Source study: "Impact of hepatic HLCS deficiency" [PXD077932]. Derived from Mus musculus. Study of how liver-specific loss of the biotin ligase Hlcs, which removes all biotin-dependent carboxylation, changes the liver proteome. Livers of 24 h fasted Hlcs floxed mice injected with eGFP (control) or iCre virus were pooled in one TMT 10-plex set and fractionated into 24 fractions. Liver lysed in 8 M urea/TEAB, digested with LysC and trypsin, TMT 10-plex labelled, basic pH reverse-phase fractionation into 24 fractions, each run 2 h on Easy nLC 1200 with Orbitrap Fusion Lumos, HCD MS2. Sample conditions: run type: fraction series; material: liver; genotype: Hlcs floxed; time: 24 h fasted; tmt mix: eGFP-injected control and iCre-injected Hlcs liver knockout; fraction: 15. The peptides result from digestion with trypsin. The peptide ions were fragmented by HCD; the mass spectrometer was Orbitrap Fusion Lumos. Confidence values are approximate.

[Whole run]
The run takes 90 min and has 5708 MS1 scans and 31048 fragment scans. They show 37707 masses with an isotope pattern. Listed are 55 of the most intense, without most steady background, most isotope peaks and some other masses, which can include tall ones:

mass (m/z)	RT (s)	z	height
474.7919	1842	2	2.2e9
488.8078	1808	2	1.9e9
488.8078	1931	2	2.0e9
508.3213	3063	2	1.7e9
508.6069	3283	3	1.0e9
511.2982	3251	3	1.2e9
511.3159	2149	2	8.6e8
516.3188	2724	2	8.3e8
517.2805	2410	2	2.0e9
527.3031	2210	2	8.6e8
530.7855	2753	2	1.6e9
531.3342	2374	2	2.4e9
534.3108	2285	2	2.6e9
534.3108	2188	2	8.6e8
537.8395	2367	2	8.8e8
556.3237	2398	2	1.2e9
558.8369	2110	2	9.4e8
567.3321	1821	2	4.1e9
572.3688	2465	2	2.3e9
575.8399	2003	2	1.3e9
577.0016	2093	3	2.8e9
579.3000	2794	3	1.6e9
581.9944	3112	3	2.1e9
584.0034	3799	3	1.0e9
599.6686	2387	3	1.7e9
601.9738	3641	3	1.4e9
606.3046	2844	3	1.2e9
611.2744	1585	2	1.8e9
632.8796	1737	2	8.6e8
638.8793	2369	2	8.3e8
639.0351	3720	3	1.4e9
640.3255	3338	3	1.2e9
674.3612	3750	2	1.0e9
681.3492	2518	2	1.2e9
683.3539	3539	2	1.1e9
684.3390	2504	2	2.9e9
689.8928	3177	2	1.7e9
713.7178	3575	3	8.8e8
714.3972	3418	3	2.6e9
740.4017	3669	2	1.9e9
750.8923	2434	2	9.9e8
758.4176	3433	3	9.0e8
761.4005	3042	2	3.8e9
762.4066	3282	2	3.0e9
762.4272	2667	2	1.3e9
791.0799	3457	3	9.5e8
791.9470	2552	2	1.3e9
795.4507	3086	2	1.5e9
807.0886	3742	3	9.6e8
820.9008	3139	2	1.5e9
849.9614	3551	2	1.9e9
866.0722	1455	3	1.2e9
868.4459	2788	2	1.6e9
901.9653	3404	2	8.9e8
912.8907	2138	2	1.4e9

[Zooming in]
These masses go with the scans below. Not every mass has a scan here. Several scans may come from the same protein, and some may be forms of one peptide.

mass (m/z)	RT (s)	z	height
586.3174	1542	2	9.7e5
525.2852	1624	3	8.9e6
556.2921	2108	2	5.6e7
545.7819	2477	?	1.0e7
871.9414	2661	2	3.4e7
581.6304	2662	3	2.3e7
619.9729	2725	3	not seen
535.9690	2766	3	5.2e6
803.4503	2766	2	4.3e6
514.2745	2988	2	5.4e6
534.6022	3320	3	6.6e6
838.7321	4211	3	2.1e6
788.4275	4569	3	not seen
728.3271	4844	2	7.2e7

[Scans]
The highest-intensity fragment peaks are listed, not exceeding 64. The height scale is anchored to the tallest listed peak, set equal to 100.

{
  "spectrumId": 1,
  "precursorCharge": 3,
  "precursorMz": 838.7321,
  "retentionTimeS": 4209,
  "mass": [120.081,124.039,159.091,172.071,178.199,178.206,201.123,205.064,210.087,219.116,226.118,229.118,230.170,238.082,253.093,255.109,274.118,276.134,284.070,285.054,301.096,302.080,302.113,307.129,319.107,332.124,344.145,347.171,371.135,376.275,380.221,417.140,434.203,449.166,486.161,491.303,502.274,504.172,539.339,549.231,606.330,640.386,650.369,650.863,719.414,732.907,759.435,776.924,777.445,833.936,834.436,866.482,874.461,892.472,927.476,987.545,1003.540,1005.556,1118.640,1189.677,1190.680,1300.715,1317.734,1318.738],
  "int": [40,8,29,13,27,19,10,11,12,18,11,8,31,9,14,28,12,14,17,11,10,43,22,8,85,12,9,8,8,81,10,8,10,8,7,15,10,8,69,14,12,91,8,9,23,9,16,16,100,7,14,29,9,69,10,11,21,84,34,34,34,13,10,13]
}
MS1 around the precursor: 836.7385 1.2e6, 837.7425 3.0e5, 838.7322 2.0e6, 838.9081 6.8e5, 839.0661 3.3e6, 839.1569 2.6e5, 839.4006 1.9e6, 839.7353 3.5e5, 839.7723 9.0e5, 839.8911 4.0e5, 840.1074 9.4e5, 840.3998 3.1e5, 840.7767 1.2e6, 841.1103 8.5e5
Marked peaks: imm(F) = 120.081 | imm(W) = 159.091 | b(2) = 172.071 | internal VE-CO = 201.123 | internal GM[+15.9949] = 205.064 | internal VE = 229.118 | intact tag = 230.170 | internal DH = 253.093 | b(3)-CH4SO = 255.109 | internal DW-CO = 274.118 | internal FQ = 276.134 | b(3)-H2O = 301.096 | b(3)-NH3 = 302.080 | internal DW = 302.113 | b(3) = 319.107 | internal VED = 344.145 | internal FQA = 347.171 | y(1) = 376.275 | y(4)-H2O^2+ = 380.221 | internal DWD = 417.140 | internal SFQA = 434.203 | internal DWDS = 504.172 | y(2) = 539.339 | y(3) = 640.386 | y(9)-H2O^2+ = 650.369 | y(9)-NH3^2+ = 650.863 | y(10)^2+ = 732.907 | y(4)-H2O = 759.435 | y(4) = 777.445 | y(12)^2+ = 833.936 | y(12)^2+ iso1 = 834.436 | y(5)-H2O = 874.461 | y(5) = 892.472 | y(6)-H2O = 987.545 | y(6) = 1005.556 | y(7) = 1118.640 | y(8) = 1189.677 | y(8) iso1 = 1190.680 | y(9)-NH3 = 1300.715 | y(9) = 1317.734 | y(9) iso1 = 1318.738
Match: NGM[+15.9949]VEDWDSFQAILDHTYK[+229.1629], secure

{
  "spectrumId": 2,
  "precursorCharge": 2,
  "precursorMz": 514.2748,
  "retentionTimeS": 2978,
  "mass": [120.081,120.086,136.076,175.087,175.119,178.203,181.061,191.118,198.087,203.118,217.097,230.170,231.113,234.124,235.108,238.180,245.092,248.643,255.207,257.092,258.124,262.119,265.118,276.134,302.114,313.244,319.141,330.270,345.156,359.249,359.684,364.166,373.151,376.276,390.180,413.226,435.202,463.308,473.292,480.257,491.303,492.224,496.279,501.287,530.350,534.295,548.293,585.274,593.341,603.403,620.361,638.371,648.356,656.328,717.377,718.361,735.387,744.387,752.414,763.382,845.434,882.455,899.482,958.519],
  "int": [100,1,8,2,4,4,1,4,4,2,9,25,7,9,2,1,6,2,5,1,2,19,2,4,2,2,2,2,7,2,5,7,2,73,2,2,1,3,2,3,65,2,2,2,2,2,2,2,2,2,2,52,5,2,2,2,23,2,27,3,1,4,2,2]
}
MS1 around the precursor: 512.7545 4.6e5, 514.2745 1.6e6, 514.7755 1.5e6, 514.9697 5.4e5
Marked peaks: imm(F) = 120.081 | intact tag = 230.170 | internal FN-CO = 234.124 | b(3)-H2O = 258.124 | internal FN = 262.119 | b(3) = 276.134 | y(1)-NH3 = 359.249 | b(4)-NH3 = 373.151 | y(1) = 376.276 | b(4) = 390.180 | y(2)-H2O = 473.292 | y(2) = 491.303 | y(3)-H2O = 620.361 | y(3) = 638.371 | y(4)-NH3 = 735.387 | y(4) = 752.414 | y(5)-NH3 = 882.455 | y(5) = 899.482
Match: GAFNFDK[+229.1629], secure

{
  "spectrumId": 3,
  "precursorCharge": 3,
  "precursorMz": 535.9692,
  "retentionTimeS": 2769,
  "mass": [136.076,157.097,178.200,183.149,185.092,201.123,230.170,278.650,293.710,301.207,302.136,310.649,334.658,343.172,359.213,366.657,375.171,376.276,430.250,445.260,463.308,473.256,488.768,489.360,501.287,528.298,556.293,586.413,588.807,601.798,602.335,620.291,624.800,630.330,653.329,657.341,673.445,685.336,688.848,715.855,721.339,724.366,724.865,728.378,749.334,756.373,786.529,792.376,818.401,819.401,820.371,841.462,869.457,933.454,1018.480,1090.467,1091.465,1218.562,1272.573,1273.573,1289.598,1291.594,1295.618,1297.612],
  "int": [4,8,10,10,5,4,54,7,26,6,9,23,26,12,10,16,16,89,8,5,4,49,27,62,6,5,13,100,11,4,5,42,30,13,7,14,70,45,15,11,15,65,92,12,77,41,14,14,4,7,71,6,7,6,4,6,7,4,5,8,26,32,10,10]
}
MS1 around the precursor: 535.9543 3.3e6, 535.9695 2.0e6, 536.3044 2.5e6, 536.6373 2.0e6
Marked peaks: internal SP-CO = 157.097 | internal SP = 185.092 | internal IS = 201.123 | intact tag = 230.170 | y(3)^2+ = 293.710 | b(1) = 359.213 | y(1) = 376.276 | a(2) = 445.260 | b(2) = 473.256 | y(2) = 489.360 | b(3)-CH4SO = 556.293 | y(3) = 586.413 | b(3) = 620.291 | y(4) = 673.445 | b(4)-CH4SO = 685.336 | a(4) = 721.339 | b(4) = 749.334 | b(5)-CH4SO = 756.373 | y(5) = 786.529 | a(5) = 792.376 | b(5) = 820.371 | b(6)-CH4SO = 869.457 | b(6) = 933.454
Match: [+229.1629]-ENM[+15.9949]EAISPLK[+229.1629], secure

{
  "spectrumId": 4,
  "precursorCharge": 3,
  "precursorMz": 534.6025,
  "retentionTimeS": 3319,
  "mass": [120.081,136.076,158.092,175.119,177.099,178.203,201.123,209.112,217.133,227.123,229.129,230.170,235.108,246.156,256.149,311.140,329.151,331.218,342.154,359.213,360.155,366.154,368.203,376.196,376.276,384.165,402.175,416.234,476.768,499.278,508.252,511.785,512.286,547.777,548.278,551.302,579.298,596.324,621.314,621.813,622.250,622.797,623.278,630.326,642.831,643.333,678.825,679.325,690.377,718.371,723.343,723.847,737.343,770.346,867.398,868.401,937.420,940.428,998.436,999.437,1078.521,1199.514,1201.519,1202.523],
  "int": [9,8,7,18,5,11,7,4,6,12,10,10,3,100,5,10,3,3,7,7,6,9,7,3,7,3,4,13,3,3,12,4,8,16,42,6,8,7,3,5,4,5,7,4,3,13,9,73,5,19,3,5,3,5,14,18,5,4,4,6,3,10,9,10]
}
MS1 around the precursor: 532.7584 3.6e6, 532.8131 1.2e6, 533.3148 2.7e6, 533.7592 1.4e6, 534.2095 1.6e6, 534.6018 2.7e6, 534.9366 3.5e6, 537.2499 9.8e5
Marked peaks: imm(F) = 120.081 | imm(Y) = 136.076 | y(1)-NH3 = 158.092 | y(1) = 175.119 | y(2)-NH3 = 229.129 | intact tag = 230.170 | y(2) = 246.156 | a(1) = 331.218 | b(1) = 359.213 | internal PFD = 360.155 | b(4)^2+ = 368.203 | b(2) = 416.234 | y(4) = 508.252 | b(7)^2+ = 547.777 | a(3) = 551.302 | b(3) = 579.298 | b(8)^2+ = 621.314 | internal PFDFD = 622.250 | y(5) = 623.278 | b(9)^2+ = 678.825 | b(4)-NH3 = 718.371 | y(6) = 770.346 | y(7) = 867.398
Match: [+229.1629]-EGYRPFDFDAR, secure

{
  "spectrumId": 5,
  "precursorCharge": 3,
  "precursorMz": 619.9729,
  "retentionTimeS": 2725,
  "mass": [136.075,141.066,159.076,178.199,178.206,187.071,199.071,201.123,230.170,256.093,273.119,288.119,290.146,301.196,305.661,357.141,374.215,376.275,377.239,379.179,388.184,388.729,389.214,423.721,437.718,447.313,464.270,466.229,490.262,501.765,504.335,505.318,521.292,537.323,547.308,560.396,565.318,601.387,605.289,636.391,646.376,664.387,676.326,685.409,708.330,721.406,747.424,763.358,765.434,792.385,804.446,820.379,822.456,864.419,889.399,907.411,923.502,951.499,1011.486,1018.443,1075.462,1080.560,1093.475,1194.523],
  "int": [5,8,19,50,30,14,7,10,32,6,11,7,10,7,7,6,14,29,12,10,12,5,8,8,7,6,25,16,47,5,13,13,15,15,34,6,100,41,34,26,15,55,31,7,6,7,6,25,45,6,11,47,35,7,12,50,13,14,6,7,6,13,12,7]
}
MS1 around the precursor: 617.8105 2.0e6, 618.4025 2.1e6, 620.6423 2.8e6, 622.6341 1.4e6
Marked peaks: internal TG-H2O = 141.066 | internal TG = 159.076 | internal GE = 187.071 | internal TV = 201.123 | intact tag = 230.170 | y(2)-NH3 = 273.119 | internal TGE = 288.119 | y(2) = 290.146 | b(1) = 377.239 | y(3) = 389.214 | b(2) = 464.270 | y(4) = 490.262 | a(3) = 537.323 | b(3)-H2O = 547.308 | b(3) = 565.318 | y(5) = 605.289 | a(4) = 636.391 | b(4)-H2O = 646.376 | b(4) = 664.387 | y(6) = 676.326 | b(5)-H2O = 747.424 | y(7) = 763.358 | b(5) = 765.434 | b(6)-H2O = 804.446 | y(8) = 820.379 | b(6) = 822.456 | y(9)-H2O = 889.399 | y(9) = 907.411 | a(7) = 923.502 | b(7) = 951.499 | y(10)-H2O = 1018.443 | y(11)-H2O = 1075.462 | y(11) = 1093.475 | y(12) = 1194.523
Match: [+229.1629]-FSTVTGESGSADTVRD, secure

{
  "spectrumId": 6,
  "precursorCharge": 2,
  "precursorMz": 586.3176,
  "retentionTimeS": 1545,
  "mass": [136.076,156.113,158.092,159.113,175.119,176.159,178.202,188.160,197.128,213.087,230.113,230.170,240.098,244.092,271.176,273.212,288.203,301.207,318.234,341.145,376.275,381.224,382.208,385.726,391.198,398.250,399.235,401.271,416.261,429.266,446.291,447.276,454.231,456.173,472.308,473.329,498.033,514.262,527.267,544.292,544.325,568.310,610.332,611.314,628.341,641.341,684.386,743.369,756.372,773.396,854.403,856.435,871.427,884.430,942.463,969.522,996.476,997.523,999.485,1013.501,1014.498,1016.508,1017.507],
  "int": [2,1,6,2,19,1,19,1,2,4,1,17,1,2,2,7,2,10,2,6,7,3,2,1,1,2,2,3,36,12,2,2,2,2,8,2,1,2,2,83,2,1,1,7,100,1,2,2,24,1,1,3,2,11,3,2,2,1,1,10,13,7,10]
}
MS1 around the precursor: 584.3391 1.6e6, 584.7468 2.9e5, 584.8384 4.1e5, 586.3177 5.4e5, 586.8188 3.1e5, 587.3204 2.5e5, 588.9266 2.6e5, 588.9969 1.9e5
Marked peaks: y(1)-NH3 = 158.092 | y(1) = 175.119 | internal DP = 213.087 | intact tag = 230.170 | internal QD = 244.092 | y(2)-NH3 = 271.176 | a(1) = 273.212 | y(2) = 288.203 | b(1) = 301.207 | internal QDP = 341.145 | y(3)-H2O = 398.250 | y(3)-NH3 = 399.235 | a(2) = 401.271 | y(3) = 416.261 | b(2) = 429.266 | internal PDQL = 454.231 | internal QDPD = 456.173 | y(4)-NH3 = 514.262 | b(3)-NH3 = 527.267 | b(3) = 544.292 | y(5)-H2O = 610.332 | y(5)-NH3 = 611.314 | y(5) = 628.341 | b(4) = 641.341 | y(6) = 743.369 | b(5) = 756.372 | y(7)-NH3 = 854.403 | a(6) = 856.435 | y(7) = 871.427 | b(6) = 884.430 | a(7) = 969.522 | b(7) = 997.523
Match: [+229.1629]-AQDPDQLR, secure

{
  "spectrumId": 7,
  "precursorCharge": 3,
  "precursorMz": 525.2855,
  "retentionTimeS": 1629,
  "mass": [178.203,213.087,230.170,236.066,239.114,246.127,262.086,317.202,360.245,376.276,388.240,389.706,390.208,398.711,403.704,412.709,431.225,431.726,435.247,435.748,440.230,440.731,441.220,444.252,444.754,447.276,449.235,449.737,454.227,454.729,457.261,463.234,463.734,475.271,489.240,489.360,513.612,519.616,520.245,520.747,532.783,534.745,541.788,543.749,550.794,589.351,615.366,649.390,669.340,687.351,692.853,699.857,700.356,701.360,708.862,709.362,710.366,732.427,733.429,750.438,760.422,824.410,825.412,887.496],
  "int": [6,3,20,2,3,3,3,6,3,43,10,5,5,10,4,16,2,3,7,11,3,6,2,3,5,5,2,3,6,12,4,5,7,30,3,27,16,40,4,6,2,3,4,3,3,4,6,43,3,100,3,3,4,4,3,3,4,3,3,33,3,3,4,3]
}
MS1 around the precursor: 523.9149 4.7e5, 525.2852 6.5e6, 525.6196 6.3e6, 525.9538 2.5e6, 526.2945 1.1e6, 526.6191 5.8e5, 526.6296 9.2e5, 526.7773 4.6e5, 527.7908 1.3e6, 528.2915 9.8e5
Marked peaks: internal PD = 213.087 | intact tag = 230.170 | internal HT = 239.114 | internal TC[+57.0215] = 262.086 | b(1) = 317.202 | a(2) = 360.245 | y(1) = 376.276 | b(2) = 388.240 | b(6)-H2O^2+ = 403.704 | b(6)^2+ = 412.709 | y(5)-H2O^2+ = 435.247 | y(5)^2+ = 444.252 | a(3) = 447.276 | b(7)-H2O^2+ = 454.227 | b(3)-H2O = 457.261 | b(7)^2+ = 463.234 | b(3) = 475.271 | y(2) = 489.360 | y(3) = 649.390 | b(5)-H2O = 669.340 | b(5) = 687.351 | y(4)-H2O = 732.427 | y(4) = 750.438 | b(6) = 824.410 | y(5) = 887.496
Match: [+229.1629]-SASPDHTC[+57.0215]IK[+229.1629], secure

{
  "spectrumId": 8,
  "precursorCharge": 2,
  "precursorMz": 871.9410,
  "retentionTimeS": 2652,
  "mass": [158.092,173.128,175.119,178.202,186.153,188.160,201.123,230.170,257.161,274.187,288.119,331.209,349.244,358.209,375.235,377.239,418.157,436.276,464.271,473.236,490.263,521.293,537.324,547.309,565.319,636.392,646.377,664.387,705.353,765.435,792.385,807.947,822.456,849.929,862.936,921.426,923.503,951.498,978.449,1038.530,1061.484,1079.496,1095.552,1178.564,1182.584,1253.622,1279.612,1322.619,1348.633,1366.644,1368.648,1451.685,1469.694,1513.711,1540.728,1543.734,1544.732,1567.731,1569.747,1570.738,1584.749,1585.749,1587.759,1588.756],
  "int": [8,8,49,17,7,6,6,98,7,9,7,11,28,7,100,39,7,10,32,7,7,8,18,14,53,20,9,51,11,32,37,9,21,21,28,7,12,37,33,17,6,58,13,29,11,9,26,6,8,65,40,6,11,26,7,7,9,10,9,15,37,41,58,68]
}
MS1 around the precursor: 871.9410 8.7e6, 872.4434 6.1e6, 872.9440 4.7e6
Against scan 5, the neutral mass is about 115.03 Da lighter. Recurring here: scan 5's b(1), b(2), b(3), b(4), b(5), b(6) and b(7). Moved by the same mass: that scan's y(2) to 175.119 (y(1) here), y(3) to 274.187 (y(2) here), y(4) to 375.235 (y(3) here), y(5) to 490.263 (y(4) here), y(8) to 705.353 (y(7) here).
Marked peaks: y(1)-NH3 = 158.092 | internal TV-CO = 173.128 | y(1) = 175.119 | internal TV = 201.123 | intact tag = 230.170 | y(2)-NH3 = 257.161 | y(2) = 274.187 | internal TGE = 288.119 | a(1) = 349.244 | y(3)-NH3 = 358.209 | y(3) = 375.235 | b(1) = 377.239 | a(2) = 436.276 | b(2) = 464.271 | y(4)-NH3 = 473.236 | y(4) = 490.263 | a(3) = 537.324 | b(3)-H2O = 547.309 | b(3) = 565.319 | a(4) = 636.392 | b(4)-H2O = 646.377 | b(4) = 664.387 | y(7) = 705.353 | b(5) = 765.435 | y(8) = 792.385 | b(6) = 822.456 | p-H2O^2+ = 862.936 | y(9) = 921.426 | a(7) = 923.503 | b(7) = 951.498 | y(10) = 978.449 | b(8) = 1038.530 | y(11)-H2O = 1061.484 | y(11) = 1079.496 | b(9) = 1095.552 | y(12) = 1178.564 | b(10) = 1182.584 | b(11) = 1253.622 | y(13) = 1279.612 | y(14)-H2O = 1348.633 | y(14) = 1366.644 | b(12) = 1368.648 | b(13)-H2O = 1451.685 | b(13) = 1469.694
Match: [+229.1629]-FSTVTGESGSADTVR, secure

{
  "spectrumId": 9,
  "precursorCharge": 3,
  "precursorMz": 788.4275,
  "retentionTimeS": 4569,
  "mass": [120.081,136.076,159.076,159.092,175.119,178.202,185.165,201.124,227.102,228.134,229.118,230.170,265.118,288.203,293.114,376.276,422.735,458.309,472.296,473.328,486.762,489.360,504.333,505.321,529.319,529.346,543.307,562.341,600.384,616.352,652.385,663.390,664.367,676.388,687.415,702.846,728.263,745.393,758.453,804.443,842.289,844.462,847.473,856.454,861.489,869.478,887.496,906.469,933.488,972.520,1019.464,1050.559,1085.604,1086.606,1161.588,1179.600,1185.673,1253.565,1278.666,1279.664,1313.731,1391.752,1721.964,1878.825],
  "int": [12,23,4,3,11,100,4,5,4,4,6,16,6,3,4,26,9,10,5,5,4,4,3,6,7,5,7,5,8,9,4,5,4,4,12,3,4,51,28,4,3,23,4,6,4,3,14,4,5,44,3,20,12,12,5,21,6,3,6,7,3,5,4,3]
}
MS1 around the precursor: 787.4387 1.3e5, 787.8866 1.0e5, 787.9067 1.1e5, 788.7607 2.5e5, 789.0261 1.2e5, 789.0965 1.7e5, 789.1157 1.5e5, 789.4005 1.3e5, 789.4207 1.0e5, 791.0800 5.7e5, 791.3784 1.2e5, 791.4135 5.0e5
Marked peaks: imm(Y) = 136.076 | internal AS = 159.076 | y(1) = 175.119 | internal EV-CO = 201.124 | internal VQ = 228.134 | internal EV = 229.118 | intact tag = 230.170 | internal EY-CO = 265.118 | y(2) = 288.203 | internal EY = 293.114 | y(4) = 458.309 | b(2) = 472.296 | b(3) = 529.319 | y(5) = 529.346 | y(6) = 600.384 | b(4) = 616.352 | y(7) = 687.415 | b(5) = 745.393 | y(8) = 758.453 | b(6) = 844.462 | y(9)-H2O = 869.478 | y(9) = 887.496 | b(7) = 972.520 | y(10) = 1050.559 | b(8) = 1085.604 | b(8) iso1 = 1086.606 | y(11)-H2O = 1161.588 | y(11) = 1179.600 | y(12) = 1278.666 | y(12) iso1 = 1279.664 | y(13) = 1391.752
Match: [+229.1629]-LEGSEVQLVEYEASAAGLIR, secure

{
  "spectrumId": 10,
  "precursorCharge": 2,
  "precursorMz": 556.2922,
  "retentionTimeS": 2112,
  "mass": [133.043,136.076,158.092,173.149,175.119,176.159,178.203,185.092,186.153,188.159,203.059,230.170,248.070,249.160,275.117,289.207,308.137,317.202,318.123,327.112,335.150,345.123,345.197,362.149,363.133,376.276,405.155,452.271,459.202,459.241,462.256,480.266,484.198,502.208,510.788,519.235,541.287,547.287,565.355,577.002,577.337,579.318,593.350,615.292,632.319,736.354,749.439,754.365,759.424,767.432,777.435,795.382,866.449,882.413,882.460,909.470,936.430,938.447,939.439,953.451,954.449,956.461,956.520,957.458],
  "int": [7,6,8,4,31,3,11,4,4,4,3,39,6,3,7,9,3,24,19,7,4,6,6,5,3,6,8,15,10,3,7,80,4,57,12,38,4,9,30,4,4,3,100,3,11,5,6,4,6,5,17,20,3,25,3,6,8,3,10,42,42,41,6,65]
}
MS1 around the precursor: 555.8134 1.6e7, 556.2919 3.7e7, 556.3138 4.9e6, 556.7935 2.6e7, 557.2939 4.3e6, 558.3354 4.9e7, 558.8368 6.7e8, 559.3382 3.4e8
Marked peaks: imm(C(cam)) = 133.043 | imm(Y) = 136.076 | y(1)-NH3 = 158.092 | y(1) = 175.119 | internal PS = 185.092 | intact tag = 230.170 | internal SC[+57.0215] = 248.070 | a(1) = 289.207 | b(1) = 317.202 | y(2)-NH3 = 318.123 | internal PSC[+57.0215]-H2O = 327.112 | y(2) = 335.150 | internal PSC[+57.0215] = 345.123 | y(3)-NH3 = 405.155 | a(2) = 452.271 | b(2)-H2O = 462.256 | b(2) = 480.266 | y(4)-NH3 = 502.208 | y(4) = 519.235 | p-H2O^2+ = 547.287 | a(3) = 565.355 | b(3) = 593.350 | y(5)-NH3 = 615.292 | y(5) = 632.319 | a(5) = 749.439 | b(5)-H2O = 759.424 | b(5) = 777.435 | y(6) = 795.382
Match: [+229.1629]-SYIPSC[+57.0215]R, secure

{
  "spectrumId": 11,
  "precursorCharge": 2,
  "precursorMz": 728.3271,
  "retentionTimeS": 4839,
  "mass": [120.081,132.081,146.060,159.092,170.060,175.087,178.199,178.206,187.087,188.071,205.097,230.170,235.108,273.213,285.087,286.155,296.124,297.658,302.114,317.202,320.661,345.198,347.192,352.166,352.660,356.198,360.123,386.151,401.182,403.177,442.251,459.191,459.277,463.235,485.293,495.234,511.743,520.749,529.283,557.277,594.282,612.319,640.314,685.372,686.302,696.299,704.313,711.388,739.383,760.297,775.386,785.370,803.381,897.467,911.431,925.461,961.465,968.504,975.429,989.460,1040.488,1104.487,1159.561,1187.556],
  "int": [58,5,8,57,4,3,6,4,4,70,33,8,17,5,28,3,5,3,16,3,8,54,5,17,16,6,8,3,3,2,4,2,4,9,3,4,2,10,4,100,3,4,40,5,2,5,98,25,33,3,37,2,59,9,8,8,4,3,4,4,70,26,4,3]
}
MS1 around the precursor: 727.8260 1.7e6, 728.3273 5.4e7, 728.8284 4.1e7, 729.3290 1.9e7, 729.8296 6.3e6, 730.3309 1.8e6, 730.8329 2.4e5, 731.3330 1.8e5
Marked peaks: imm(F) = 120.081 | imm(W) = 159.092 | y(1)-H2O = 187.087 | y(1) = 205.097 | intact tag = 230.170 | internal VW = 286.155 | internal WD = 302.114 | a(1) = 317.202 | b(1) = 345.198 | y(2) = 352.166 | internal PDM[+15.9949] = 360.123 | internal VWD = 401.182 | b(2) = 442.251 | internal PDM[+15.9949]V = 459.191 | a(3) = 529.283 | b(3) = 557.277 | b(4)-CH4SO = 640.314 | b(4)-H2O = 686.302 | b(4) = 704.313 | b(5)-CH4SO = 739.383 | internal PDM[+15.9949]VWD = 760.297 | a(5) = 775.386 | b(5)-H2O = 785.370 | b(5) = 803.381 | b(6)-CH4SO = 925.461 | a(6) = 961.465 | b(6) = 989.460 | b(7)-CH4SO = 1040.488 | b(7) = 1104.487 | b(8)-CH4SO = 1187.556
Match: [+229.1629]-DPDM[+15.9949]VWDFW, secure

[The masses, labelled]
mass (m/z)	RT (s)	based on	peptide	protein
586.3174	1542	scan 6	[+229.1629]-AQDPDQLR	Dpp3
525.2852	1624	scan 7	[+229.1629]-SASPDHTC[+57.0215]IK[+229.1629]	Acsm1
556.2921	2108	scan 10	[+229.1629]-SYIPSC[+57.0215]R	Acsm1
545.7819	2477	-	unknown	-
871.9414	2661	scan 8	[+229.1629]-FSTVTGESGSADTVR	Cat
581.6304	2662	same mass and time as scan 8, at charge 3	[+229.1629]-FSTVTGESGSADTVR	Cat
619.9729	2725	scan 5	[+229.1629]-FSTVTGESGSADTVRD	Cat
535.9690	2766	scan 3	[+229.1629]-ENM[+15.9949]EAISPLK[+229.1629]	Actl6a
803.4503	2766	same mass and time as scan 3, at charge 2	[+229.1629]-ENM[+15.9949]EAISPLK[+229.1629]	Actl6a
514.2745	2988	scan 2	GAFNFDK[+229.1629]	Dpp3
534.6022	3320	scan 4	[+229.1629]-EGYRPFDFDAR	L2hgdh
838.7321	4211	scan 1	NGM[+15.9949]VEDWDSFQAILDHTYK[+229.1629]	Actl6a
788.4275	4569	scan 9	[+229.1629]-LEGSEVQLVEYEASAAGLIR	Dpp3
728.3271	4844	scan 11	[+229.1629]-DPDM[+15.9949]VWDFW	Cat

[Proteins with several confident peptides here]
- Scans 1 and 3: 2 peptides of Actin-like protein 6A (Actl6a, Q9Z2N8). These scans cover residues 80-108 of its 429 residues.
- Scans 2, 6 and 9: 3 peptides of Dipeptidyl peptidase 3 (Dpp3, Q99KK7). These scans cover residues 69-76, 467-473 and 679-698 of its 738 residues.
- Scans 5, 8 and 11: 3 peptides of Catalase (Cat, P24270). These scans cover residues 113-128 and 178-186 of its 527 residues.
- Scans 7 and 10: 2 peptides of Acyl-coenzyme A synthetase ACSM1, mitochondrial (Acsm1, Q91VA0). These scans cover residues 201-210 and 242-248 of its 573 residues.